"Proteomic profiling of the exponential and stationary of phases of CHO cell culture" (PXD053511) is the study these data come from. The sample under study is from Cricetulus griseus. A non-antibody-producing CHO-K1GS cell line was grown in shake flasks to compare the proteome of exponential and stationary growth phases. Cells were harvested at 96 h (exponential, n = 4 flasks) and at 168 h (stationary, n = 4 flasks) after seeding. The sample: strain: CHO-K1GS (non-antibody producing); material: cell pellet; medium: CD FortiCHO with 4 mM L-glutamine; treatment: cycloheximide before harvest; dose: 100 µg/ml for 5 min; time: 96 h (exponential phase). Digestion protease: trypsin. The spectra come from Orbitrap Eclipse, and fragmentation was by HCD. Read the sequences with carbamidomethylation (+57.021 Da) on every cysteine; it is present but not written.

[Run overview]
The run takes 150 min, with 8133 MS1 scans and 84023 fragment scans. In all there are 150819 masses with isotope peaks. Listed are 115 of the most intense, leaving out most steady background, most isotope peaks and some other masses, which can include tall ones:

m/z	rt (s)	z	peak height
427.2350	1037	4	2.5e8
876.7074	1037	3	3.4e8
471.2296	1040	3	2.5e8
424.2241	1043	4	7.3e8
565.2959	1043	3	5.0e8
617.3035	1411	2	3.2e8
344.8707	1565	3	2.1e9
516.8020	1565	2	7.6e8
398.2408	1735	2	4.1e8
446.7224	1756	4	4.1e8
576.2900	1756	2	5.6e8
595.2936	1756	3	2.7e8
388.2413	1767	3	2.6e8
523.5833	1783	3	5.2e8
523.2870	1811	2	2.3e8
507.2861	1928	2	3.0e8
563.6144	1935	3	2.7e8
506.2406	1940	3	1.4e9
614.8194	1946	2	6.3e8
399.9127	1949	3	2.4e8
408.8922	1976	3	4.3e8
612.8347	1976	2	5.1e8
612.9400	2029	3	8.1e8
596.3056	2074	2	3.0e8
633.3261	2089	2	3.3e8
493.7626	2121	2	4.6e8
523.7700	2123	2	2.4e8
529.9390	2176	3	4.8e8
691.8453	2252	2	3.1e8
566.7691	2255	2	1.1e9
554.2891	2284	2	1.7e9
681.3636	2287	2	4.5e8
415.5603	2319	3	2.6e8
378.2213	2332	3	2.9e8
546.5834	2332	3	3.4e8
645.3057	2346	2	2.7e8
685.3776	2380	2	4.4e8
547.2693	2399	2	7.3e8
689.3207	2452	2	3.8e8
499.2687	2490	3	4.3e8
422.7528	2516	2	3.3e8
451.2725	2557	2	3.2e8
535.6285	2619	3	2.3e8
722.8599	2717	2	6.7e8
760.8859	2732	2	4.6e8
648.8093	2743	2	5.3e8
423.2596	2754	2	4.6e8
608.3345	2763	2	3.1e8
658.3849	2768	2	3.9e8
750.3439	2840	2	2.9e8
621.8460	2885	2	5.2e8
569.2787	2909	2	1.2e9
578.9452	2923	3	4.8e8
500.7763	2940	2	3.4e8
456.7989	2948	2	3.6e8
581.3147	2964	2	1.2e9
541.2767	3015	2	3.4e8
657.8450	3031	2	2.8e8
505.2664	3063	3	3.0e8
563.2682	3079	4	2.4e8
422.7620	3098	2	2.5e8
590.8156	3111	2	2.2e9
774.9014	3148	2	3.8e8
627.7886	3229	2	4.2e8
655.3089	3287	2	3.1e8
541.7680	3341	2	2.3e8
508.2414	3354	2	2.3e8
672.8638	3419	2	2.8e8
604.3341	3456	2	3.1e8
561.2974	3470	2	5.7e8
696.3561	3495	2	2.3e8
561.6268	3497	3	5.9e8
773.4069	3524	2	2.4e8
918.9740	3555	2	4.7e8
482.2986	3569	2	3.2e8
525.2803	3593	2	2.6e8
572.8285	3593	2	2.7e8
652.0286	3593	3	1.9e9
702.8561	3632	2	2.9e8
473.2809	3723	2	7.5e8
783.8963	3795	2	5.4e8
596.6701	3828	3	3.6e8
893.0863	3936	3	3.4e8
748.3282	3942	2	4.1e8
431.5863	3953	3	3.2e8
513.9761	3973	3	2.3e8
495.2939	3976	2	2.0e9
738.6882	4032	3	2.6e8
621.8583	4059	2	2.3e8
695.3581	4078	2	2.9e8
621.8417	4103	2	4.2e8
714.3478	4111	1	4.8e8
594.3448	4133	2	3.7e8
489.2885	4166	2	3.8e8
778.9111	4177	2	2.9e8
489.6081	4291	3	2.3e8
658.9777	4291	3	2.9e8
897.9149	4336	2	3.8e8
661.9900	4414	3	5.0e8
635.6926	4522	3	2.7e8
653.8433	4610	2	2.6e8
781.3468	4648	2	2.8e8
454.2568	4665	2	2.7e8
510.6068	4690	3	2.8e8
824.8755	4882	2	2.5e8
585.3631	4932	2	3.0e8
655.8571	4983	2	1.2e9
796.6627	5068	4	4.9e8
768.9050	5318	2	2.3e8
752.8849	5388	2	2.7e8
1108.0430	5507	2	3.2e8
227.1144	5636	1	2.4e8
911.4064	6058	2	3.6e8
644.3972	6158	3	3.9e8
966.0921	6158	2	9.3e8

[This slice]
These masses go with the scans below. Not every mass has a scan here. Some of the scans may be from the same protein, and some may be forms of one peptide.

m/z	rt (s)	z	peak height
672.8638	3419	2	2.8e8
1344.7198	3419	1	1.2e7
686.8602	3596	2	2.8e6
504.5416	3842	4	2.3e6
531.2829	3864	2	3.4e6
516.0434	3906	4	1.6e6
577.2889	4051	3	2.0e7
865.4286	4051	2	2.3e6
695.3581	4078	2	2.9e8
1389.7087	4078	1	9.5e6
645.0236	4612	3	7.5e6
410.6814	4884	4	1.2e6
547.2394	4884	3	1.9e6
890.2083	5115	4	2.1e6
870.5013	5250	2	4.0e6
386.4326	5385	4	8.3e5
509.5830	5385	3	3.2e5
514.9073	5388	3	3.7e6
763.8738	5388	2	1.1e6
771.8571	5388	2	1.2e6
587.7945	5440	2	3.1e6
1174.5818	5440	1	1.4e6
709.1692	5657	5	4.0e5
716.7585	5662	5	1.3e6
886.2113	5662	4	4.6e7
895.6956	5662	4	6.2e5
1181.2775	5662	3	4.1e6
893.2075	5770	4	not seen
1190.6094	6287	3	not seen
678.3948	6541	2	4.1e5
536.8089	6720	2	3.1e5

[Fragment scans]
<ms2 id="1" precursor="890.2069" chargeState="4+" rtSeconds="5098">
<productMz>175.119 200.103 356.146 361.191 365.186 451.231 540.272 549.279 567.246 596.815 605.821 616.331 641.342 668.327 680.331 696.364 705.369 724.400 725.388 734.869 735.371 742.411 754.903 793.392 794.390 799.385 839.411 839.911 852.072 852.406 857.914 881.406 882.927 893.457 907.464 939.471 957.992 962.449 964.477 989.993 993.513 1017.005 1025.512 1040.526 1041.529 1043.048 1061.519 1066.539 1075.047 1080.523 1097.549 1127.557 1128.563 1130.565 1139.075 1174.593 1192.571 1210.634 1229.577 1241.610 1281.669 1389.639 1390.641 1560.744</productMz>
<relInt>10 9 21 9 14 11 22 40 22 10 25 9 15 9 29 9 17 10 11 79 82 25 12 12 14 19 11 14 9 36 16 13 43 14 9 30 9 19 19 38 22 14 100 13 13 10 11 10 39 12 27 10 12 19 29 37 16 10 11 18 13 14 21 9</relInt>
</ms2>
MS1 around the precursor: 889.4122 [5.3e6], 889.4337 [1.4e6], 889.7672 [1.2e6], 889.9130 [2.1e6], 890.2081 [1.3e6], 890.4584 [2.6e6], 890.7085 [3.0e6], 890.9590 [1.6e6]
Potential peptides:
1) QSKPVTTPEEIAQVATISANGDKDIGNIISDAM(+15.99)K, 90%
Ions assigned: {"y_20(2+)": 1025.512, "y_17(2+)": 882.927, "b_10(2+)": 549.279, "y_21(2+)": 1075.047, "y_19(2+)": 989.993, "y_23(2+)": 1174.593, "y_18(2+)": 939.471, "y_6": 680.331, "y_22(2+)": 1139.075, "b_10": 1097.549, "b_7": 742.411, "b_11(2+)": 605.821, "y_20-CH4SO(2+)": 993.513, "y_5": 567.246, "b_10-H2O(2+)": 540.272, "int(PEE)": 356.146, "y_22-NH3(2+)": 1130.565, "y_9": 964.477, "b_13(2+)": 705.369, "b_12(2+)": 641.342, "y_3": 365.186, "y_16(2+) iso1": 839.911, "y_20-NH3(2+)": 1017.005, "b_12": 1281.669, "b_14(2+)": 754.903, "b_10-NH3": 1080.523, "y_16(2+)": 839.411, "b_7-NH3": 725.388, "b_11": 1210.634, "y_21-NH3(2+)": 1066.539, "y_21-CH4SO(2+)": 1043.048, "b_11-H2O(2+)": 596.815, "b_7-H2O": 724.400, "b_13-H2O(2+)": 696.364, "int(AQ)": 200.103, "y_19-CH4SO(2+)": 957.992, "y_6-CH4SO": 616.331, "int(PEEIAQ)": 668.327, "y_8": 907.464}

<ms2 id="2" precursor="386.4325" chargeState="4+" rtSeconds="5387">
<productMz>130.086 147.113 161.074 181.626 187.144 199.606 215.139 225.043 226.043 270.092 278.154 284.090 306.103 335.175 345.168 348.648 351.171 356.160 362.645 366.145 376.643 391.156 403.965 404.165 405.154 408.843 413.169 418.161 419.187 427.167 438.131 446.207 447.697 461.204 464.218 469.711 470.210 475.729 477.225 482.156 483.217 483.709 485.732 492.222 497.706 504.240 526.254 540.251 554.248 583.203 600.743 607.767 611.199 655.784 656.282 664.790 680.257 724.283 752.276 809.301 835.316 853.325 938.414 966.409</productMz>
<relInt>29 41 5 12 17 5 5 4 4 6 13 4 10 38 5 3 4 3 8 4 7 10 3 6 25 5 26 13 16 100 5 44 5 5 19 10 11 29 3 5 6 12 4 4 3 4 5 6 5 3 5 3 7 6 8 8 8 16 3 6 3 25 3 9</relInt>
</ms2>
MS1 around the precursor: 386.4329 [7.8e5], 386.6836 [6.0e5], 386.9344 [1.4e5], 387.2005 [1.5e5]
Potential peptides:
1) TLNDELEIIEGMK and a calcium ion in place of two protons (+37.947 Da), position not fixed by the fragments, 90%
Ions assigned: {"y_4-H2O": 446.207, "y_1": 147.113, "y_3": 335.175, "y_1-NH3": 130.086, "b_7": 853.325, "y_4": 464.218, "a_2": 187.144, "b_6": 724.283, "y_2": 278.154, "b_8": 966.409, "y_11-NH3(2+)": 656.282, "y_11(2+)": 664.790, "b_5": 611.199, "y_11-H2O(2+)": 655.784, "b_2": 215.139, "a_8": 938.414, "a_5": 583.203, "b_7-H2O": 835.316, "y_10(2+)": 607.767}

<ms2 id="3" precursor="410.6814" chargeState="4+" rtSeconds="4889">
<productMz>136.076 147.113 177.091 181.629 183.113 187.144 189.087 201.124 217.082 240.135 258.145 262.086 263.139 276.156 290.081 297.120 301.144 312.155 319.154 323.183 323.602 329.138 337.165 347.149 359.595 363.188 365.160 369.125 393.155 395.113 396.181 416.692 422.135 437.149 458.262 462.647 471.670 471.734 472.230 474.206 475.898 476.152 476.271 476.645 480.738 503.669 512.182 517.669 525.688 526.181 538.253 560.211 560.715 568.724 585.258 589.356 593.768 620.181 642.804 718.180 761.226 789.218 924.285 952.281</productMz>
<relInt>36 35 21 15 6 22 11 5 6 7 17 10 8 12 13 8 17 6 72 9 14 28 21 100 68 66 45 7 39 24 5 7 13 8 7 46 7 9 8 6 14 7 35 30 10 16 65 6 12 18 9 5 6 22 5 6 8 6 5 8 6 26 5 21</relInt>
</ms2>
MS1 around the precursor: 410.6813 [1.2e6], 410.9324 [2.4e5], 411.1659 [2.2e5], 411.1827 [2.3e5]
Potential peptides:
1) CEFQDAYVLLSEK, carrying a calcium ion in place of two protons (+37.947 Da) at an undetermined site, 90%
Ions assigned: {"y_3": 363.188, "imm(Y)": 136.076, "y_1": 147.113, "y_4": 476.271, "b_6": 789.218, "b_7": 952.281, "y_2-H2O": 258.145, "b_2": 290.081, "y_2": 276.156, "a_2": 262.086, "y_9(2+)": 538.253, "y_10-NH3(2+)": 593.768, "b_5": 718.180, "b_3": 437.149, "y_4-H2O": 458.262, "y_5": 589.356, "a_6": 761.226, "a_7": 924.285}

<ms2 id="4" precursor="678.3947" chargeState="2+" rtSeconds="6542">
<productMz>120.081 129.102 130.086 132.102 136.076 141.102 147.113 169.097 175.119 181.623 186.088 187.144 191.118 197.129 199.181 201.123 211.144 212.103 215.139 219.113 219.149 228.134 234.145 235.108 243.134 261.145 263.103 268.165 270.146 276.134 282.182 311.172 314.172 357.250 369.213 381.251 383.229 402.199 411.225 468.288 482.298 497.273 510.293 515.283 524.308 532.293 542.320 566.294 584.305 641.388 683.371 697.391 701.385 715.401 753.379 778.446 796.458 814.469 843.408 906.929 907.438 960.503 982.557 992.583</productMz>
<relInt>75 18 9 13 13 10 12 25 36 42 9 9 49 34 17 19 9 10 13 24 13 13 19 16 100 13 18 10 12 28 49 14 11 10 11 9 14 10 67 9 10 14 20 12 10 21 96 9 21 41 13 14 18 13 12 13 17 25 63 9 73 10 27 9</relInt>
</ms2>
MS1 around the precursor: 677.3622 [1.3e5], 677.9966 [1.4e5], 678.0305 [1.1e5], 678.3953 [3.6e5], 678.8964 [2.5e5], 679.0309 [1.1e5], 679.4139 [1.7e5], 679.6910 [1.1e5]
Potential peptides:
1) ISSVQSIVPALEI, 99%
Ions assigned: {"y_2-H2O": 243.134, "y_5": 542.320, "int(PALE)": 411.225, "int(PAL)": 282.182, "y_6": 641.388, "b_10": 982.557, "b_8": 814.469, "b_6-H2O": 584.305, "b_2": 201.123, "b_8-H2O": 796.458, "b_7-H2O": 697.391, "b_5-H2O": 497.273, "y_1": 132.102, "b_7": 715.401, "y_2": 261.145, "b_3-H2O": 270.146, "b_5": 515.283, "b_4-H2O": 369.213, "int(ALE)": 314.172, "y_5-H2O": 524.308, "int(SSVQ)": 402.199, "int(VPA)": 268.165, "int(IVPA)": 381.251}

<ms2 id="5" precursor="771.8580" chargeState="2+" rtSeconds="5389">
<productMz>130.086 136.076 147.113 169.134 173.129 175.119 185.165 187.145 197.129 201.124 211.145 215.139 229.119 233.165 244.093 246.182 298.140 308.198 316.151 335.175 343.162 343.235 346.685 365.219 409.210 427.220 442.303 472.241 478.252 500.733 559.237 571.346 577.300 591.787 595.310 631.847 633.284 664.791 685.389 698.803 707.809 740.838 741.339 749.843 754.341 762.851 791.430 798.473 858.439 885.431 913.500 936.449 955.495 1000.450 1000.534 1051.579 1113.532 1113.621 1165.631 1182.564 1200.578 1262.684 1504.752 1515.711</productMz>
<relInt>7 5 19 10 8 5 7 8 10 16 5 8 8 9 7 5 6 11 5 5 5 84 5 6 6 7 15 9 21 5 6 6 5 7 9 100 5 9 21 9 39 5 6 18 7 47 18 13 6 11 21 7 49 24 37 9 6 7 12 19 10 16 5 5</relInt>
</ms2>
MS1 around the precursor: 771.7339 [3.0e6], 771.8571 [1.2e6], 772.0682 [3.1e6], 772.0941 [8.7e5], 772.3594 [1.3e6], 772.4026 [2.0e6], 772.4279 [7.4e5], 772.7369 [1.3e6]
Potential peptides:
1) TLNDELEIIEGMK and a calcium ion in place of two protons (+37.947 Da), position not fixed by the fragments, 35%
2) anything else, 65%
Ions assigned: {"precursor-H2O(2+)": 762.851, "y_1": 147.113, "b_2-H2O": 197.129, "y_11(2+)": 664.791, "b_2": 215.139, "a_2": 187.145, "y_1-NH3": 130.086, "y_5": 577.300, "y_3": 335.175}

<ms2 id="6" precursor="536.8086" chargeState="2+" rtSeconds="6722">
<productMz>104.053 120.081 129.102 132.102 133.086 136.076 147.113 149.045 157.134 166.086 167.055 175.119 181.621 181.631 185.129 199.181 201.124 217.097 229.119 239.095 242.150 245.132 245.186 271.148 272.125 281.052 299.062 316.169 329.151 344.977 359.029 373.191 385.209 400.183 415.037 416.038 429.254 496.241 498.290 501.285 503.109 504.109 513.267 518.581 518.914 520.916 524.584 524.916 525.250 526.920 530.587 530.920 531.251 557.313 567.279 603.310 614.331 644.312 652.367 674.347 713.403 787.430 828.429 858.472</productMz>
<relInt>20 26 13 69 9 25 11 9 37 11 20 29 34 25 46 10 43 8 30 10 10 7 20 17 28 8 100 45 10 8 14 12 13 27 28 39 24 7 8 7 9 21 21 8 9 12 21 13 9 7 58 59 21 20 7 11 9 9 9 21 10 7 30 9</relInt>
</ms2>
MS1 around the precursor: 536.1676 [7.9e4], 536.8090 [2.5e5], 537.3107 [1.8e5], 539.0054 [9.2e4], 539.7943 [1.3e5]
Potential peptides:
1) ALMLQGVDLL, 99%
Ions assigned: {"y_1": 132.102, "b_2": 185.129, "b_3": 316.169, "a_2": 157.134, "b_8": 828.429, "int(GVD)": 272.125, "int(QGVD)": 400.183, "b_4": 429.254, "imm(M)": 104.053, "y_2": 245.186, "b_5": 557.313, "int(GVDL)": 385.209, "int(MLQ)": 373.191, "b_7": 713.403, "b_6": 614.331, "y_5-H2O": 498.290}

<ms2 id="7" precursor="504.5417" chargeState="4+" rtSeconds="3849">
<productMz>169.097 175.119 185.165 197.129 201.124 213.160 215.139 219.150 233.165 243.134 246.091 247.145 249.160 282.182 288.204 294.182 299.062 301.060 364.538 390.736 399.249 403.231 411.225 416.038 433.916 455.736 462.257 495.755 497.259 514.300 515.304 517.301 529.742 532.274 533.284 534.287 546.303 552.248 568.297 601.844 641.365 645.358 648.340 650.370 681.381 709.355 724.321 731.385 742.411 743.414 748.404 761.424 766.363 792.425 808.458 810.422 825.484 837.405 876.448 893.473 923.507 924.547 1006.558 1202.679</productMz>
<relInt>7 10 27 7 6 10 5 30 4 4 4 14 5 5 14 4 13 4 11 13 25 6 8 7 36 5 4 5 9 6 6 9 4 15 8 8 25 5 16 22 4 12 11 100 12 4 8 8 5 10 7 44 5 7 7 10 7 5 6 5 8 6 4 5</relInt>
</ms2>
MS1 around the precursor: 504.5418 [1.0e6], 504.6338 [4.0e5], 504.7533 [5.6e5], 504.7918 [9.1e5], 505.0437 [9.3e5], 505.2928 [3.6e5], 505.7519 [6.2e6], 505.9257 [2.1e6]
Potential peptides:
1) KIS(-18.01)SVQSIVPALEIANAHR, 45%
2) KISS(-18.01)VQSIVPALEIANAHR, 25%
3) KISSVQS(-18.01)IVPALEIANAHR, 15%
4) anything else, 15%
Ions assigned (top candidate): {"y_10(2+)": 546.303, "y_5": 568.297, "y_6": 681.381, "y_10(3+)": 364.538, "y_7": 810.422, "y_1": 175.119, "y_4": 497.259, "y_8": 923.507, "b_8-NH3": 808.458, "b_8": 825.484, "b_9": 924.547, "b_5(2+)": 249.160, "b_3-NH3": 294.182, "y_8(2+)": 462.257}

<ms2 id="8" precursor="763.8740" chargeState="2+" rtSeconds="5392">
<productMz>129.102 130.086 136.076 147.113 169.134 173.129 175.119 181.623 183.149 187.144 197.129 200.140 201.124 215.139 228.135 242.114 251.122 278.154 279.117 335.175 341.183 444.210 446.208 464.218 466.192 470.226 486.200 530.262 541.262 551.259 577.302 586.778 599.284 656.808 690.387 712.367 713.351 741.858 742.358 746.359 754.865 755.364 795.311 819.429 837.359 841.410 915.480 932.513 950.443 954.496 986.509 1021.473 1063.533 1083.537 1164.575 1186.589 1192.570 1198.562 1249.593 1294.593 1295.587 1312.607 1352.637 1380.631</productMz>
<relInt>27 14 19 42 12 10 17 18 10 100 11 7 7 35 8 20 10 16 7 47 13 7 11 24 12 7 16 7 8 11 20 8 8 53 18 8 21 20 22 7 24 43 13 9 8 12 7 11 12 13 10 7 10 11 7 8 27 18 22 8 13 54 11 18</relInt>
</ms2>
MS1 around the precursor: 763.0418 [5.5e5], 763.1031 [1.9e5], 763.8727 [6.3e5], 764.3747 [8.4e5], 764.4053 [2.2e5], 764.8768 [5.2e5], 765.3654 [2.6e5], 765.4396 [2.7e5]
Compared with scan 2, the neutral mass is about 15.97 Da lighter. Shared peaks include scan 2's b_2, y_1, y_2, y_3 and y_4. Shifted by that mass, divided by the ion's charge: scan 2's b_7 to 837.359, b_8 to 950.443, y_11(2+) to 656.808.
Potential peptides:
1) TLNDELEIIEGMK + a sodium ion in place of a proton (+21.982 Da) (site open), 90%
Ions assigned: {"a_2": 187.144, "y_11": 1312.607, "y_11(2+)": 656.808, "y_3": 335.175, "precursor-NH3(2+)": 755.364, "y_1": 147.113, "b_2": 215.139, "y_1-H2O": 129.102, "b_10": 1192.570, "precursor-H2O(2+)": 754.865, "y_4": 464.218, "b_11": 1249.593, "y_12(2+)": 713.351, "y_5": 577.302, "b_12": 1380.631, "y_6": 690.387, "y_10": 1198.562, "y_2": 278.154, "y_1-NH3": 130.086, "y_11-NH3": 1295.587, "b_8": 950.443, "b_4": 466.192, "b_2-H2O": 197.129, "y_8": 932.513, "y_4-H2O": 446.208, "a_12": 1352.637, "b_9": 1063.533, "y_7": 819.429, "int(LN)": 228.135, "b_7": 837.359, "y_11-H2O": 1294.593, "y_8-NH3": 915.480, "a_10": 1164.575, "int(LN-CO)": 200.140}

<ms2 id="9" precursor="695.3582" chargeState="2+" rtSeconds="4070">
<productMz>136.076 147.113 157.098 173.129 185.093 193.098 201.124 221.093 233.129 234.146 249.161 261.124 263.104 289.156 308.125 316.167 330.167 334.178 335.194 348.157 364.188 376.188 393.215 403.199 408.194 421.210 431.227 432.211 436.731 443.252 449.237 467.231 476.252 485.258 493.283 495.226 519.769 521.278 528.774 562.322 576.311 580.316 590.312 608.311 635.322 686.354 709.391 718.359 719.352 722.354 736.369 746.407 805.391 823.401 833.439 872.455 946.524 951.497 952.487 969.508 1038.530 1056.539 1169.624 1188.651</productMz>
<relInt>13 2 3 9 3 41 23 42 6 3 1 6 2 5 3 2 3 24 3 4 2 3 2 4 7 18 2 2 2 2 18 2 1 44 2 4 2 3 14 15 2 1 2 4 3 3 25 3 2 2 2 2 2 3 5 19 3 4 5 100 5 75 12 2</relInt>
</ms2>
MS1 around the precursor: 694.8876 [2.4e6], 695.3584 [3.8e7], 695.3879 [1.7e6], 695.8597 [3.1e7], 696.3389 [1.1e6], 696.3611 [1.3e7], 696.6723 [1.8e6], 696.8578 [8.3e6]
Potential peptides:
1) GYISPYFINTSK, 99%
Ions assigned: {"y_8": 969.508, "y_9": 1056.539, "y_8(2+)": 485.258, "b_2": 221.093, "a_2": 193.098, "y_6": 709.391, "b_3": 334.178, "y_7": 872.455, "b_4": 421.210, "y_4": 449.237, "y_5": 562.322, "y_9(2+)": 528.774, "imm(Y)": 136.076, "y_10": 1169.624, "int(PYF)": 408.194, "int(PY-CO)": 233.129, "int(PY)": 261.124, "y_9-H2O": 1038.530, "y_8-NH3": 952.487, "y_8-H2O": 951.497, "b_4-H2O": 403.199, "int(SPYF)": 495.226, "int(SPY)": 348.157, "int(PYFIN)": 635.322, "y_2": 234.146, "int(SP-CO)": 157.098, "int(SP)": 185.093, "precursor-H2O(2+)": 686.354, "int(PYFI)": 521.278, "y_3": 335.194, "y_10-H2O(2+)": 576.311, "int(YIS)": 364.188, "y_7(2+)": 436.731, "int(PYFINT)": 736.369, "y_4-NH3": 432.211, "a_4": 393.215, "y_4-H2O": 431.227, "y_9-H2O(2+)": 519.769, "b_3-H2O": 316.167, "y_1": 147.113, "y_8-H2O(2+)": 476.252}
Probably co-isolated: TVELLSGVVDQTK (2+), giving b_2 201.124, b_3 330.167, b_4 443.252, y_7 746.407, y_8 833.439, y_9 946.524, y_11 1188.651

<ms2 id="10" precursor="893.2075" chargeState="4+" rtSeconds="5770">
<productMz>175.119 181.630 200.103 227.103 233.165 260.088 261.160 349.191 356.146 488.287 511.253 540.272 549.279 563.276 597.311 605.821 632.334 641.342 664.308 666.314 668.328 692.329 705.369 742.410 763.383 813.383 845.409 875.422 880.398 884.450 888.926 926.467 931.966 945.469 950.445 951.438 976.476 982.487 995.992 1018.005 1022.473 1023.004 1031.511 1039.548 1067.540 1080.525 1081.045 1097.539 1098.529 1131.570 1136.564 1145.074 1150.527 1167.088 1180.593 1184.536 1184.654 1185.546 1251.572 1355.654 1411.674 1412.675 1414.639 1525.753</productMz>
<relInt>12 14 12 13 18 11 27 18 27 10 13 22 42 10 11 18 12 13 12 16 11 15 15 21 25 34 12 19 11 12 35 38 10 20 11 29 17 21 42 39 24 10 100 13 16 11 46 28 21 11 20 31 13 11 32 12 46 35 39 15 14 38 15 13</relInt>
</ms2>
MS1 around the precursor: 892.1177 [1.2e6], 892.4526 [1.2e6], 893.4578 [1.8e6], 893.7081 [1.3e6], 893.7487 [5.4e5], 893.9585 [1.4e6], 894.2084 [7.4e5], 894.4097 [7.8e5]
Potential peptides:
1) QSKPVTTPEEIAQVATISANGDKDIGNIIS(+27.99)DAMK, 40%
2) anything else, 60%
Ions assigned: {"y_20(2+)": 1031.511, "y_21(2+)": 1081.045, "y_19(2+)": 995.992, "b_10(2+)": 549.279, "y_17(2+)": 888.926, "y_23(2+)": 1180.593, "y_22(2+)": 1145.074, "b_10": 1097.539, "int(PEE)": 356.146, "b_7": 742.410, "y_18(2+)": 945.469, "y_22-NH3(2+)": 1136.564, "y_3": 349.191, "b_11(2+)": 605.821, "y_9": 976.476, "y_6": 692.329, "b_13(2+)": 705.369, "b_12(2+)": 641.342, "int(PE)": 227.103, "b_26(3+)": 884.450, "y_16(2+)": 845.409, "int(AQ)": 200.103, "b_12-H2O(2+)": 632.334, "b_10-NH3": 1080.525, "int(PEEIAQ)": 668.328, "b_11-NH3(2+)": 597.311, "y_20-NH3(2+)": 1023.004}

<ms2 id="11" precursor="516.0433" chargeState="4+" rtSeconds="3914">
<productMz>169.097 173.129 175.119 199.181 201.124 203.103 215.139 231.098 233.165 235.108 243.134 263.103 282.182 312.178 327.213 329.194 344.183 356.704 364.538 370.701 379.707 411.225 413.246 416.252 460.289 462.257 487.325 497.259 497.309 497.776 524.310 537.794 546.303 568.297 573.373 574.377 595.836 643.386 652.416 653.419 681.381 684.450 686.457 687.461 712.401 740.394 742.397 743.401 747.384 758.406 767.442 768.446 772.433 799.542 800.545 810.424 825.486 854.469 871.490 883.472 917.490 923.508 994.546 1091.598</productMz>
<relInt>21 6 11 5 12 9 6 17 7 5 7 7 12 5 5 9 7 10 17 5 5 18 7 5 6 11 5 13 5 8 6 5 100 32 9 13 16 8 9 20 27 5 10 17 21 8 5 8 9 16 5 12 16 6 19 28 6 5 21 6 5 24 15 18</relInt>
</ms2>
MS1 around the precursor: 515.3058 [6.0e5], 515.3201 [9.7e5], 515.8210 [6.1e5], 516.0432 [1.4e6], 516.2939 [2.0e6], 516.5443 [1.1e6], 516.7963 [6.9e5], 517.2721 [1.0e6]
Potential peptides:
1) KISSVQS(+27.99)IVPALEIANAHR, 90%
Ions assigned: {"y_10(2+)": 546.303, "y_5": 568.297, "y_7": 810.424, "y_6": 681.381, "y_8": 923.508, "int(PA)": 169.097, "b_8": 871.490, "y_10": 1091.598, "int(PALE)": 411.225, "y_10(3+)": 364.538, "y_11(2+)": 595.836, "b_7": 758.406, "y_9": 994.546, "y_4": 497.259, "int(IS)": 201.124, "int(PAL)": 282.182, "y_8(2+)": 462.257, "y_1": 175.119, "b_7-H2O": 740.394, "y_9(2+)": 497.776, "int(LE)": 243.134, "int(PALEI)": 524.310, "int(IS-CO)": 173.129, "int(LE-CO)": 215.139, "y_10-NH3(2+)": 537.794, "b_4": 416.252, "b_7-H2O(2+)": 370.701, "y_2": 312.178, "b_5-H2O": 497.309, "b_8-NH3": 854.469, "b_7(2+)": 379.707}

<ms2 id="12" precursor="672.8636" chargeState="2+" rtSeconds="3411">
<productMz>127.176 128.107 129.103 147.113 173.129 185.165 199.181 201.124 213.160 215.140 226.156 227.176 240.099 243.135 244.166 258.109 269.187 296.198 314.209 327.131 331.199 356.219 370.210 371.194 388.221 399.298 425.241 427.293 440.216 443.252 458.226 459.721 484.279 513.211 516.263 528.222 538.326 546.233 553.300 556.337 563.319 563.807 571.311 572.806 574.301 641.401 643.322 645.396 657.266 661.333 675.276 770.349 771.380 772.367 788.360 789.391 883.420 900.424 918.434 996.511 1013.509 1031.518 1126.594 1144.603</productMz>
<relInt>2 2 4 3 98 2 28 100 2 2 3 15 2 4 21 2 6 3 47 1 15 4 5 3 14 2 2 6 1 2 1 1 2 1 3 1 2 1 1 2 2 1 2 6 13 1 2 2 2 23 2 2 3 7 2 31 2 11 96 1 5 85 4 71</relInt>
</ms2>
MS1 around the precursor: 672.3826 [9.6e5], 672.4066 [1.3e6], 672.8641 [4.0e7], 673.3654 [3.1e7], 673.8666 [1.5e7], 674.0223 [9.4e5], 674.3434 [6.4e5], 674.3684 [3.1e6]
Potential peptides:
1) TVIIEQSWGSPK, 99%
Ions assigned: {"b_2": 201.124, "a_2": 173.129, "y_8": 918.434, "y_9": 1031.518, "y_10": 1144.603, "b_3": 314.209, "y_7": 789.391, "int(II-CO)": 199.181, "y_6": 661.333, "y_2": 244.166, "y_3": 331.199, "int(II)": 227.176, "y_4": 388.221, "y_5": 574.301, "y_8-H2O": 900.424, "y_7-NH3": 772.367, "b_4": 427.293, "y_10(2+)": 572.806, "y_4-H2O": 370.210, "y_9-H2O": 1013.509, "y_10-H2O": 1126.594, "int(IIE)": 356.219, "y_1-H2O": 129.103, "int(IE)": 243.135, "y_7-H2O": 771.380, "y_9(2+)": 516.263, "y_2-H2O": 226.156, "y_1": 147.113, "y_4-NH3": 371.194, "b_3-H2O": 296.198, "a_4": 399.298, "int(EQ)": 258.109, "b_5": 556.337, "int(VI)": 213.160, "int(IE-CO)": 215.140, "int(VI-CO)": 185.165, "y_6-H2O": 643.322, "int(EQ-H2O)": 240.099, "b_5-H2O": 538.326, "int(IIEQ)": 484.279, "b_9-H2O": 996.511, "int(IEQS)": 458.226, "y_8(2+)": 459.721}

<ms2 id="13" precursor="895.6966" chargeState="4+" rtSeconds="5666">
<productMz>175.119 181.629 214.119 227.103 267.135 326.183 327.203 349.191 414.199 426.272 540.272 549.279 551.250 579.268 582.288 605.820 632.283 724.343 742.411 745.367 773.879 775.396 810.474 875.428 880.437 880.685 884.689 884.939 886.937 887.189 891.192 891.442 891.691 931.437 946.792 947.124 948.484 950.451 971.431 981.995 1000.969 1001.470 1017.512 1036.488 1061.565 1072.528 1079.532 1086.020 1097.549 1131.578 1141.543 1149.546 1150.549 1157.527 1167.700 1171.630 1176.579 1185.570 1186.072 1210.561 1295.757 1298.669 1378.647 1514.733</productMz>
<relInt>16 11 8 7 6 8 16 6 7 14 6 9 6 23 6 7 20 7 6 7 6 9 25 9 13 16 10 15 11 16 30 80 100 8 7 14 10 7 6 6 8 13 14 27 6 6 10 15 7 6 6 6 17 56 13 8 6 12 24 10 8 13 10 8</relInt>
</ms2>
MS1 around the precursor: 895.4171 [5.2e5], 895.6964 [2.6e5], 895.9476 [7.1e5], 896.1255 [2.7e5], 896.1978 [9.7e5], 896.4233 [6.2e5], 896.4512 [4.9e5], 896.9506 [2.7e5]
Potential peptides:
1) QSKPVTTPEEIAQVATISANGDKDIGNIISDAMK + a calcium ion in place of two protons (+37.947 Da) (site open), 40%
2) anything else, 60%
Ions assigned: {"precursor-NH3(4+) iso1": 891.691, "precursor-NH3(4+)": 891.442, "precursor-H2O(4+)": 891.192, "y_20(2+)": 1036.488, "y_23(2+) iso1": 1186.072, "y_21(2+)": 1086.020, "int(KPVT)": 426.272, "y_27(3+) iso1": 947.124, "y_19(2+) iso1": 1001.470, "y_23(2+)": 1185.570, "y_9": 948.484, "y_31(3+)": 1079.532, "b_10(2+)": 549.279, "y_19(2+)": 1000.969, "b_3-H2O": 326.183, "y_21(3+)": 724.343, "b_10": 1097.549, "y_27(3+)": 946.792, "y_18(2+)": 950.451, "b_11(2+)": 605.820, "b_7": 742.411, "y_10": 1061.565, "b_10-H2O(2+)": 540.272, "y_3": 349.191, "y_5": 551.250, "y_22-NH3(2+)": 1141.543}

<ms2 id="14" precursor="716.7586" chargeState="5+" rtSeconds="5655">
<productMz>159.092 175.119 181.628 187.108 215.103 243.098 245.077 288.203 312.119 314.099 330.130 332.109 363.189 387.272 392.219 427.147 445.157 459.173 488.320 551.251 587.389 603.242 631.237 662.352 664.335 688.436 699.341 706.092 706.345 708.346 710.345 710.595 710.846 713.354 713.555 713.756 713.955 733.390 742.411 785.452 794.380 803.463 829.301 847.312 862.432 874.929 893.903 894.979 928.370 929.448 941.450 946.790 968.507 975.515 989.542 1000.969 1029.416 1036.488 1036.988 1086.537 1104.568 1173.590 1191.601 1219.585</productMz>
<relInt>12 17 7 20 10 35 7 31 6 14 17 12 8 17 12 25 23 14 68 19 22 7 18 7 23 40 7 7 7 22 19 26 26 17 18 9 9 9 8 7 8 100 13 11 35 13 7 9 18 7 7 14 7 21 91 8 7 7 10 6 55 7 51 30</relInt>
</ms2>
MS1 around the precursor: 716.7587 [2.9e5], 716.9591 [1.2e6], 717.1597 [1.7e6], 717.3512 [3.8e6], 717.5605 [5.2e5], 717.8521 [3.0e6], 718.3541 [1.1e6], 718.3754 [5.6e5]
Potential peptides: none found

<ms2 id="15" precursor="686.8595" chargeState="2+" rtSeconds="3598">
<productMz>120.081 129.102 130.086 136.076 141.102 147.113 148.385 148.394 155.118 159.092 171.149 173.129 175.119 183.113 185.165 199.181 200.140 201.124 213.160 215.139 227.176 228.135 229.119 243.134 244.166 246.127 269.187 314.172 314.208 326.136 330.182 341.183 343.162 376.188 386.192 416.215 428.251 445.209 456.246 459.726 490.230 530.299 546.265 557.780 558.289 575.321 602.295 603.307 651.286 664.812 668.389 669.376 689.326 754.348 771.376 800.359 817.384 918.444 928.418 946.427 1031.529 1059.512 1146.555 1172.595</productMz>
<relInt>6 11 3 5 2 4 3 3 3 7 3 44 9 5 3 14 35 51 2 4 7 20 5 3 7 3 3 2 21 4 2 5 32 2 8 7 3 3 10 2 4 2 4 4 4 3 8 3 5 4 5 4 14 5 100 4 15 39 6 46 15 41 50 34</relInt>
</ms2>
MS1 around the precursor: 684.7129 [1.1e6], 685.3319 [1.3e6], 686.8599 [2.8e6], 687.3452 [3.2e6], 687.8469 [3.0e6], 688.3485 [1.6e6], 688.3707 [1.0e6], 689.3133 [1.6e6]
Compared with scan 12, this peptide measures about 27.99 Da heavier. Recurring here: scan 12's b_2, b_3, y_1 and y_2. Shifted by that mass: scan 12's y_4 to 416.215, y_5 to 602.295, y_6 to 689.326, y_7 to 817.384, y_8 to 946.427.
Potential peptides:
1) TVIIEQSWGS(+27.99)PK, 90%
Ions assigned: {"b_2": 201.124, "y_8": 946.427, "a_2": 173.129, "y_9": 1059.512, "y_10": 1172.595, "b_3": 314.208, "y_7": 817.384, "int(II-CO)": 199.181, "y_6": 689.326, "y_1-H2O": 129.102, "y_5": 602.295, "y_4": 416.215, "y_2": 244.166, "imm(W)": 159.092, "int(II)": 227.176, "y_8-H2O": 928.418, "y_3-H2O": 341.183, "b_2-H2O": 183.113, "y_7-NH3": 800.359, "y_1": 147.113, "int(IE-CO)": 215.139, "int(IE)": 243.134, "y_1-NH3": 130.086, "int(VI-CO)": 185.165, "int(VI)": 213.160}

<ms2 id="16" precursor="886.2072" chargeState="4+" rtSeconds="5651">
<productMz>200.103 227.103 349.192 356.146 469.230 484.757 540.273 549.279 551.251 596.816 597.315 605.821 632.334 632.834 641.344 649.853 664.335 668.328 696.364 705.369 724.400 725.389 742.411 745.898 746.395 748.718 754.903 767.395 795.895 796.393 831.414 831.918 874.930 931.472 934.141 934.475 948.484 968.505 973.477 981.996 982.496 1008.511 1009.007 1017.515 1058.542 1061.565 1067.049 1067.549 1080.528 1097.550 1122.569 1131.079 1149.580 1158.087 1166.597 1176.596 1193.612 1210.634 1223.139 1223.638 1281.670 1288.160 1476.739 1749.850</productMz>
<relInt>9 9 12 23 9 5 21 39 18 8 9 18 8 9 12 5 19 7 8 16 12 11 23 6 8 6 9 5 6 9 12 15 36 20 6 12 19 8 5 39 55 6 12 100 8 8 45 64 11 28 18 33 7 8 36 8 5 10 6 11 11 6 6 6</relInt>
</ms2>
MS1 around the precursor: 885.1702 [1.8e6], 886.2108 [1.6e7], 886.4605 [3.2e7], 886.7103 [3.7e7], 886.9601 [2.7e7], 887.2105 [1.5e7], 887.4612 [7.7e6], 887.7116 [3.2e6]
Compared with scan 1, this peptide measures about 16.00 Da lighter. Shared peaks include scan 1's b_10, b_10(2+), b_11, b_11(2+), b_12, b_12(2+), b_13(2+) and b_14(2+). Shifted by that mass, divided by the ion's charge: scan 1's y_3 to 349.192, y_5 to 551.251, y_6 to 664.335, y_9 to 948.484, y_16(2+) to 831.414.
Potential peptides:
1) QSKPVTTPEEIAQVATISANGDKDIGNIISDAMK, 99%
Ions assigned: {"y_20(2+)": 1017.515, "y_21(2+) iso1": 1067.549, "y_19(2+) iso1": 982.496, "y_21(2+)": 1067.049, "b_10(2+)": 549.279, "y_19(2+)": 981.996, "y_17(2+)": 874.930, "y_23(2+)": 1166.597, "y_22(2+)": 1131.079, "b_10": 1097.550, "int(PEE)": 356.146, "b_7": 742.411, "b_10-H2O(2+)": 540.273, "y_18(2+)": 931.472, "y_9": 948.484, "y_6": 664.335, "b_11(2+)": 605.821, "y_22-NH3(2+)": 1122.569, "y_5": 551.251, "b_13(2+)": 705.369, "y_16(2+) iso1": 831.918, "y_16(2+)": 831.414, "b_12(2+)": 641.344, "y_20-NH3(2+)": 1009.007, "y_27(3+) iso1": 934.475, "b_7-H2O": 724.400, "y_3": 349.192, "b_10-NH3": 1080.528, "b_7-NH3": 725.389, "y_24(2+) iso1": 1223.638, "b_12": 1281.670, "b_11": 1210.634, "b_14(2+)": 754.903, "y_15(2+) iso1": 796.393, "int(AQ)": 200.103, "b_12-H2O(2+) iso1": 632.834, "int(PEEI)": 469.230, "int(PE)": 227.103, "b_11-H2O(2+) iso1": 597.315, "y_11": 1176.596, "y_23-NH3(2+)": 1158.087, "y_21-NH3(2+)": 1058.542, "b_13-H2O(2+)": 696.364, "b_11-H2O(2+)": 596.816, "y_10": 1061.565, "b_14-NH3(2+)": 746.395, "b_12-H2O(2+)": 632.334, "b_9": 968.505, "int(PEEIAQ)": 668.328, "b_14-H2O(2+)": 745.898, "y_20-H2O(2+)": 1008.511, "y_14": 1476.739, "y_24(2+)": 1223.139, "y_15(2+)": 795.895, "y_27(3+)": 934.141, "b_11-NH3": 1193.612, "y_19-NH3(2+)": 973.477, "b_9(2+)": 484.757}

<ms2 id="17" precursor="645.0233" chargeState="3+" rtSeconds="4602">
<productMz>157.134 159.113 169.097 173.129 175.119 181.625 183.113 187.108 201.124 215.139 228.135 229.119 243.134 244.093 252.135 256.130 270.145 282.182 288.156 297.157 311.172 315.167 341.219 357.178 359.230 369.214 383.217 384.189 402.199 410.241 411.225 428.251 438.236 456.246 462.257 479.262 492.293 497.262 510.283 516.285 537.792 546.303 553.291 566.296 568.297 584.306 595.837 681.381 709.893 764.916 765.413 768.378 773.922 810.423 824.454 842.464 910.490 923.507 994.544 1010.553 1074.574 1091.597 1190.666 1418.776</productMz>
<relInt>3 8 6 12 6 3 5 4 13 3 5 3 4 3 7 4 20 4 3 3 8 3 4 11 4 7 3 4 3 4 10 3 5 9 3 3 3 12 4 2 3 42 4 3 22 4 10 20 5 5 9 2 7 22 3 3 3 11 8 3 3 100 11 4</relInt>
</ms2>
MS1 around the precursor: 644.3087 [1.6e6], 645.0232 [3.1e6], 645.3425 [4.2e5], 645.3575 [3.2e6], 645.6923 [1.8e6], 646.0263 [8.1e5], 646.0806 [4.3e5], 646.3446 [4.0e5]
Relative to scan 11, the neutral mass is about 128.10 Da lighter. Shared peaks include scan 11's y_6, y_7, y_8, y_8(2+), y_9, y_10, y_10(2+) and y_11(2+). Shifted by that mass: scan 11's b_4 to 288.156 (b_3 here).
Potential peptides:
1) ISSVQS(+27.99)IVPALEIANAHR, 75%
2) anything else, 25%
Ions assigned: {"y_10": 1091.597, "y_10(2+)": 546.303, "y_7": 810.423, "y_5": 568.297, "b_3-H2O": 270.145, "y_6": 681.381, "b_2": 201.124, "y_4": 497.262, "a_2": 173.129, "y_11": 1190.666, "int(QS(+27.99)I)": 357.178, "y_8": 923.507, "int(PALE)": 411.225, "y_11(2+)": 595.837, "y_14-NH3(2+)": 765.413, "int(VQS(+27.99)I)": 456.246, "int(SV-CO)": 159.113, "y_9": 994.544, "b_4-H2O": 369.214, "y_14(2+)": 773.922, "y_1": 175.119, "int(PA)": 169.097, "int(VQ)": 228.135, "y_13(2+)": 709.893, "b_2-H2O": 183.113, "y_14-H2O(2+)": 764.916, "int(PAL)": 282.182, "int(SV)": 187.108, "y_13": 1418.776, "int(LE)": 243.134, "b_3": 288.156, "b_10": 1010.553, "y_10-NH3": 1074.574, "y_17(2+)": 910.490, "y_8(2+)": 462.257, "int(LE-CO)": 215.139, "int(SSVQ)": 402.199, "b_8": 842.464, "int(S(+27.99)I)": 229.119, "int(SVQ-H2O)": 297.157, "y_10-NH3(2+)": 537.792, "int(QS(+27.99))": 244.093, "int(SVQ)": 315.167, "y_3": 383.217, "b_8-H2O": 824.454}

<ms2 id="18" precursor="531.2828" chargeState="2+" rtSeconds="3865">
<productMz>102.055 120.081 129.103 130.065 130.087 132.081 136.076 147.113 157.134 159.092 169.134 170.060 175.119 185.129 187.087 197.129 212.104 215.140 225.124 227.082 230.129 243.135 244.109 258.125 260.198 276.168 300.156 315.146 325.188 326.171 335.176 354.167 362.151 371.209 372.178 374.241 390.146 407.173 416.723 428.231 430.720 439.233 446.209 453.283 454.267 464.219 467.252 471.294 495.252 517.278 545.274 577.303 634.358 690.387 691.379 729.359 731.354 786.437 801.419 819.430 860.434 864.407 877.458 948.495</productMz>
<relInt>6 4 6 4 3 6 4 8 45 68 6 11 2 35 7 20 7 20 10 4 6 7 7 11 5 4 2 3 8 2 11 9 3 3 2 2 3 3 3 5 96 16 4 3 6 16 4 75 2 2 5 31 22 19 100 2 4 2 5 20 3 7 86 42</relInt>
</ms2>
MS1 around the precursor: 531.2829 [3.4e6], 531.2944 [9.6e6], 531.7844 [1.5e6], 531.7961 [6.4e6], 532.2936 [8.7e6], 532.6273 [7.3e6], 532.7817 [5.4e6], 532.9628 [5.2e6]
Relative to scan 8, the neutral mass is about 465.18 Da lighter. Shared peaks include scan 8's y_1, y_3, y_4, y_5, y_6 and y_7. Shifted by that mass: that scan's b_7 to 372.178 (b_3 here).
Potential peptides:
1) ELEIIEGMK, 99%
Ions assigned: {"y_5": 577.303, "y_7": 819.430, "a_2": 215.140, "y_6": 690.387, "y_4": 464.219, "y_3": 335.176, "b_2-H2O": 225.124, "b_3-H2O": 354.167, "y_1": 147.113, "b_2": 243.135, "y_1-H2O": 129.103, "a_1": 102.055, "y_7-H2O": 801.419, "b_4-H2O": 467.252, "y_4-H2O": 446.209, "y_1-NH3": 130.087, "b_3": 372.178}

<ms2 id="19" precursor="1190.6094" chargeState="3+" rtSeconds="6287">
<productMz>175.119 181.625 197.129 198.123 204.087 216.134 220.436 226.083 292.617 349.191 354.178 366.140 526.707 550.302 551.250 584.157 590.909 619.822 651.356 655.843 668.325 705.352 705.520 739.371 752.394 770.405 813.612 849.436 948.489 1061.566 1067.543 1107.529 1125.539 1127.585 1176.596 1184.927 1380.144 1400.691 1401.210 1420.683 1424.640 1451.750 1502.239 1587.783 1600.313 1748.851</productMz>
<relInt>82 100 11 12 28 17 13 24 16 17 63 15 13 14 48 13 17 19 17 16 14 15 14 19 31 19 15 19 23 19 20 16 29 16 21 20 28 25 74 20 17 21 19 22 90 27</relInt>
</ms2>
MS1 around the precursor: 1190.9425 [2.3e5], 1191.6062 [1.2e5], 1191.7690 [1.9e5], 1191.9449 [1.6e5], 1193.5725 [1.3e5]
Potential peptides:
1) (+27.99)-QSKPVTTPEEIAQVATISANGDKDIGNIISDAMK, 30%
2) QS(+27.99)KPVTTPEEIAQVATISANGDKDIGNIISDAMK, 10%
3) anything else, 60%
Ions assigned (top candidate): {"b_3-H2O": 354.178, "y_5": 551.250, "b_7-H2O": 752.394, "b_10": 1125.539, "y_17": 1748.851, "b_2-H2O": 226.083, "y_9": 948.489, "y_11": 1176.596, "b_21-NH3(2+)": 1067.543, "precursor-NH3(3+)": 1184.927, "b_11(2+)": 619.822, "y_10": 1061.566, "b_7": 770.405, "y_3": 349.191, "int(SK)": 216.134, "b_10-H2O": 1107.529, "int(PEEIAQ)": 668.325, "b_5-H2O": 550.302, "int(SK-H2O)": 198.123, "int(PV)": 197.129}

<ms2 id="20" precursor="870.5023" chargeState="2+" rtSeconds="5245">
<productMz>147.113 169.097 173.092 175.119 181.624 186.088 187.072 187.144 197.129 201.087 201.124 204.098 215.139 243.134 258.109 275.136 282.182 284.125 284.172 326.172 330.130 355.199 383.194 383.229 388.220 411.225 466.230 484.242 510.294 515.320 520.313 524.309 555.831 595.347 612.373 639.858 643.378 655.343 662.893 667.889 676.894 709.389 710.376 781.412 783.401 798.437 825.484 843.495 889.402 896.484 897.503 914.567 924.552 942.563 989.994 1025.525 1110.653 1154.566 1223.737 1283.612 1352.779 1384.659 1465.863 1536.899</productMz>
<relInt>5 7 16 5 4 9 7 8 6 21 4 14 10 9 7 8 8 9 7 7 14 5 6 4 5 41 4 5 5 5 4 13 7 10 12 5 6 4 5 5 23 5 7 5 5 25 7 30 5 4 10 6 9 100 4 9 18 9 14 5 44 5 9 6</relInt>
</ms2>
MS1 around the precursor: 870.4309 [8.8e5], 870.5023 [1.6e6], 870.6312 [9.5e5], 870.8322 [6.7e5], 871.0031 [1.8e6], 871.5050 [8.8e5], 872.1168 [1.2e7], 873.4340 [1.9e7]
Potential peptides:
1) KISSVQSIVPALEIANA, 99%
Ions assigned: {"b_9": 942.563, "b_13": 1352.779, "int(PALE)": 411.225, "b_8": 843.495, "y_8": 798.437, "b_13(2+)": 676.894, "b_11": 1110.653, "b_12": 1223.737, "y_2": 204.098, "int(PALEI)": 524.309, "b_12(2+)": 612.373, "int(LE-CO)": 215.139, "y_9": 897.503, "int(PALEIA)": 595.347, "b_9-H2O": 924.552, "int(LE)": 243.134, "y_2-H2O": 186.088, "b_14": 1465.863, "int(PAL)": 282.182, "y_3": 275.136, "y_3-NH3": 258.109, "int(PA)": 169.097, "y_2-NH3": 187.072, "b_11(2+)": 555.831, "b_8-H2O": 825.484, "b_15": 1536.899, "b_6": 643.378, "int(VP)": 197.129, "a_9": 914.567, "y_8-NH3": 781.412, "b_13-H2O(2+)": 667.889, "y_4": 388.220, "b_5": 515.320, "b_10(2+)": 520.313, "int(IS)": 201.124}

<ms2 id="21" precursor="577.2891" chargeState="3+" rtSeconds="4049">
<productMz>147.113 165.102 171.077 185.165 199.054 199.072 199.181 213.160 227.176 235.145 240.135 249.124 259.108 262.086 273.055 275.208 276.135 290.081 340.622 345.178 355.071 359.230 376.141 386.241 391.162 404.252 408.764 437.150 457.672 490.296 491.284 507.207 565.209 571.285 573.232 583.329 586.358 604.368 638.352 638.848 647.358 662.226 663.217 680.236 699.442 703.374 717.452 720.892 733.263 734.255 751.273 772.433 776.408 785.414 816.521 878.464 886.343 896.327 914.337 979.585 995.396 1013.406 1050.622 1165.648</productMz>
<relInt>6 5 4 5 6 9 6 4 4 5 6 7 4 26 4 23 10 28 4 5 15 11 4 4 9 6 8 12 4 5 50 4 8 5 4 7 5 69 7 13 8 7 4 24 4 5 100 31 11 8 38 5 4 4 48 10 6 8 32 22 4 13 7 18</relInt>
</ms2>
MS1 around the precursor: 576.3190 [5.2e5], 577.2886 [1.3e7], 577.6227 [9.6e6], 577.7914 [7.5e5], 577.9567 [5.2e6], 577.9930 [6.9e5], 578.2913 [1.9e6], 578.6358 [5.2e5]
Compared with scan 3, the neutral mass is about 90.15 Da heavier. The peaks in common include that scan's b_2, b_3 and y_1. Shifted by that mass, divided by the ion's charge: scan 3's y_9(2+) to 583.329 (y_10(2+) here).
Potential peptides:
1) CEFQDAYVLLSEKK, 99%
Ions assigned: {"y_6": 717.452, "y_5": 604.368, "y_4": 491.284, "y_7": 816.521, "b_6": 751.273, "b_7": 914.337, "y_12(2+)": 720.892, "b_2": 290.081, "a_2": 262.086, "b_5": 680.236, "y_2": 275.208, "y_8": 979.585, "y_10": 1165.648, "y_11-NH3(2+)": 638.848, "b_8": 1013.406, "b_3": 437.150, "y_6(2+)": 359.230, "b_6-H2O": 733.263, "int(FQ)": 276.135, "int(FQD)": 391.162, "b_7-H2O": 896.327, "y_11(2+)": 647.358, "y_7(2+)": 408.764, "b_4": 565.209, "y_11-H2O(2+)": 638.352, "y_9": 1050.622, "y_10(2+)": 583.329, "b_5-H2O": 662.226, "y_1": 147.113, "y_3": 404.252, "int(LL-CO)": 199.181, "a_7": 886.343, "int(SEK)": 345.178, "int(VL-CO)": 185.165, "precursor-H2O(3+)": 571.285, "y_5-H2O": 586.358, "y_8(2+)": 490.296, "y_13(2+)": 785.414, "int(VL)": 213.160, "y_13-H2O(2+)": 776.408, "b_8-H2O": 995.396, "y_3-H2O": 386.241, "y_6-H2O": 699.442, "int(LL)": 227.176}

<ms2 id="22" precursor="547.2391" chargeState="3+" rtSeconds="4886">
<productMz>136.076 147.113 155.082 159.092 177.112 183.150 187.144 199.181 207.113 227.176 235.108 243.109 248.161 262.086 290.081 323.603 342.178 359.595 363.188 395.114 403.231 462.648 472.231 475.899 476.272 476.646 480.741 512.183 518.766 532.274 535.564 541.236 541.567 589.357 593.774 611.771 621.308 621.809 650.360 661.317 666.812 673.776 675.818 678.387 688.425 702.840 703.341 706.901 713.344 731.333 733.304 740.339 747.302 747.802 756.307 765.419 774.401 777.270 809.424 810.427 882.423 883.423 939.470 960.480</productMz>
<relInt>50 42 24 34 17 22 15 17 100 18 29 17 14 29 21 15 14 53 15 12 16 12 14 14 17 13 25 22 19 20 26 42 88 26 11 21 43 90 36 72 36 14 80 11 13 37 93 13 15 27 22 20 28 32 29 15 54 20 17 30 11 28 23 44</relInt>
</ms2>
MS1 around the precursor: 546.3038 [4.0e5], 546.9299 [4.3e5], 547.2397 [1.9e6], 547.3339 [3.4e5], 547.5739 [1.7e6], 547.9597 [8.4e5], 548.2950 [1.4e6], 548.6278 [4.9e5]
The same neutral mass and time as scan 3, whose b_2, y_3, y_4 and y_5 recur. So this is probably the same peptide, though this scan can't settle it alone.
Potential peptides: none found

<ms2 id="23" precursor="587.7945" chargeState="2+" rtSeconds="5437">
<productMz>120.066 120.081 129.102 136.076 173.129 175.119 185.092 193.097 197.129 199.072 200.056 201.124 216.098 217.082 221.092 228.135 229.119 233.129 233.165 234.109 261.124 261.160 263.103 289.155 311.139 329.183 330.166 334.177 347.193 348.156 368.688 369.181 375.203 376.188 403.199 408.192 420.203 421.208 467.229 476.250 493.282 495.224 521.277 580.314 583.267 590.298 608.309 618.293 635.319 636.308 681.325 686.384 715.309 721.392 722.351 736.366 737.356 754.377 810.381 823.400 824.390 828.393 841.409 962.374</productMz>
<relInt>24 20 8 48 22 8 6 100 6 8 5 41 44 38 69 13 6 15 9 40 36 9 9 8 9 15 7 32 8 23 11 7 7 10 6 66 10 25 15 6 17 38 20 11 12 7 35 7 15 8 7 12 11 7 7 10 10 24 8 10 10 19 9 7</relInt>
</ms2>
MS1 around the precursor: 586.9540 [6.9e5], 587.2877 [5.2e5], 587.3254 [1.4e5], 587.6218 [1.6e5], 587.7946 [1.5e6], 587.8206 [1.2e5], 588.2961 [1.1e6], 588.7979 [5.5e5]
Against scan 9, this peptide measures about 215.13 Da lighter. The peaks in common include scan 9's b_2, b_3 and b_4. Moved by the same mass: scan 9's y_3 to 120.066 (y_1 here), y_4 to 234.109 (y_2 here), y_5 to 347.193 (y_3 here), y_8 to 754.377 (y_6 here), y_9 to 841.409 (y_7 here).
Potential peptides:
1) GYISPYFINT, 99%
Ions assigned: {"a_2": 193.097, "b_2": 221.092, "int(PYF)": 408.192, "imm(Y)": 136.076, "y_2-H2O": 216.098, "int(IS)": 201.124, "y_2": 234.109, "y_2-NH3": 217.082, "int(SPYF)": 495.224, "int(PY)": 261.124, "b_3": 334.177, "b_4": 421.208, "y_1": 120.066, "y_6": 754.377, "int(SPY)": 348.156, "int(IS-CO)": 173.129, "imm(F)": 120.081, "int(PYFI)": 521.277, "b_7": 828.393, "int(PY-CO)": 233.129, "y_3-H2O": 329.183, "int(PYFIN)": 635.319, "int(IN)": 228.135, "y_6-NH3": 737.356, "y_6-H2O": 736.366, "y_7-NH3": 824.390, "y_7-H2O": 823.400, "y_7": 841.409, "int(YF)": 311.139, "int(FI-CO)": 233.165, "int(FI)": 261.160, "y_3": 347.193, "b_7-H2O": 810.381, "b_6": 681.325, "y_3-NH3": 330.166, "int(FIN)": 375.203, "y_4-H2O": 476.250, "b_4-H2O": 403.199, "int(SP)": 185.092}

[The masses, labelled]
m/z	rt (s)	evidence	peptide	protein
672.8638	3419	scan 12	TVIIEQSWGSPK	HSPD1
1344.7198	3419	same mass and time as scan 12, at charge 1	TVIIEQSWGSPK	HSPD1
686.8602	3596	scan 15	TVIIEQSWGS(+27.99)PK	HSPD1
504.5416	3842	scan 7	KIS(-18.01)SVQSIVPALEIANAHR (site uncertain)	HSPD1
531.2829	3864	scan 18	ELEIIEGMK	HSPD1
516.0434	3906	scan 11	KISSVQS(+27.99)IVPALEIANAHR	HSPD1
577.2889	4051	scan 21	CEFQDAYVLLSEKK	HSPD1
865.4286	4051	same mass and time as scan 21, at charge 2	CEFQDAYVLLSEKK	HSPD1
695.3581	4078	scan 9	GYISPYFINTSK	HSPD1
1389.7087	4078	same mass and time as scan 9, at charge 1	GYISPYFINTSK	HSPD1
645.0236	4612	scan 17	ISSVQS(+27.99)IVPALEIANAHR (uncertain)	HSPD1, if the peptide is right
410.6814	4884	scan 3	CEFQDAYVLLSEK + a calcium ion in place of two protons (+37.947 Da) (site open)	HSPD1
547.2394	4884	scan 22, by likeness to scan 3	CEFQDAYVLLSEK with a calcium ion in place of two protons (+37.947 Da) (unlocalised)	HSPD1
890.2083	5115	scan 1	QSKPVTTPEEIAQVATISANGDKDIGNIISDAM(+15.99)K	HSPD1
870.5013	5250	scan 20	KISSVQSIVPALEIANA	HSPD1
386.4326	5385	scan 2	TLNDELEIIEGMK + a calcium ion in place of two protons (+37.947 Da) (site open)	HSPD1
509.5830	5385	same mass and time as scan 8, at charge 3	TLNDELEIIEGMK, carrying a sodium ion in place of a proton (+21.982 Da) at an undetermined site	HSPD1
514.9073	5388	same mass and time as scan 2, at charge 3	TLNDELEIIEGMK with a calcium ion in place of two protons (+37.947 Da) (unlocalised)	HSPD1
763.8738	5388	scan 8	TLNDELEIIEGMK, carrying a sodium ion in place of a proton (+21.982 Da) at an undetermined site	HSPD1
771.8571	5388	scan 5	TLNDELEIIEGMK with a calcium ion in place of two protons (+37.947 Da) (unlocalised) (only a guess)	HSPD1, if the peptide is right
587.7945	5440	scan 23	GYISPYFINT	HSPD1
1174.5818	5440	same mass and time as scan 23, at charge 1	GYISPYFINT	HSPD1
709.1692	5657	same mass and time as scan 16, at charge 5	QSKPVTTPEEIAQVATISANGDKDIGNIISDAMK	HSPD1
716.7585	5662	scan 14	unassigned	-
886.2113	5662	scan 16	QSKPVTTPEEIAQVATISANGDKDIGNIISDAMK	HSPD1
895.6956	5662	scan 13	QSKPVTTPEEIAQVATISANGDKDIGNIISDAMK with a calcium ion in place of two protons (+37.947 Da) (unlocalised) (only a guess)	HSPD1, if the peptide is right
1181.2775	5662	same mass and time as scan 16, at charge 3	QSKPVTTPEEIAQVATISANGDKDIGNIISDAMK	HSPD1
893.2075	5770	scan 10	QSKPVTTPEEIAQVATISANGDKDIGNIIS(+27.99)DAMK (only a guess)	HSPD1, if the peptide is right
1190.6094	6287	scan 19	(+27.99)-QSKPVTTPEEIAQVATISANGDKDIGNIISDAMK (only a guess)	HSPD1, if the peptide is right
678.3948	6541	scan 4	ISSVQSIVPALEI	HSPD1
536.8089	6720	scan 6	ALMLQGVDLL	HSPD1

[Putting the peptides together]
- Scans 1, 2, 3, 4, 6, 7, 8, 9, 11, 12, 15, 16, 18, 20, 21 and 23: 12 peptides of 60 kDa heat shock protein, mitochondrial (HSPD1, P18687). These scans cover residues 38-47, 61-72, 158-191, 206-218, 222-233 and 237-268 of its 573 residues. Scans 5, 10, 13, 17 and 19 may belong here too.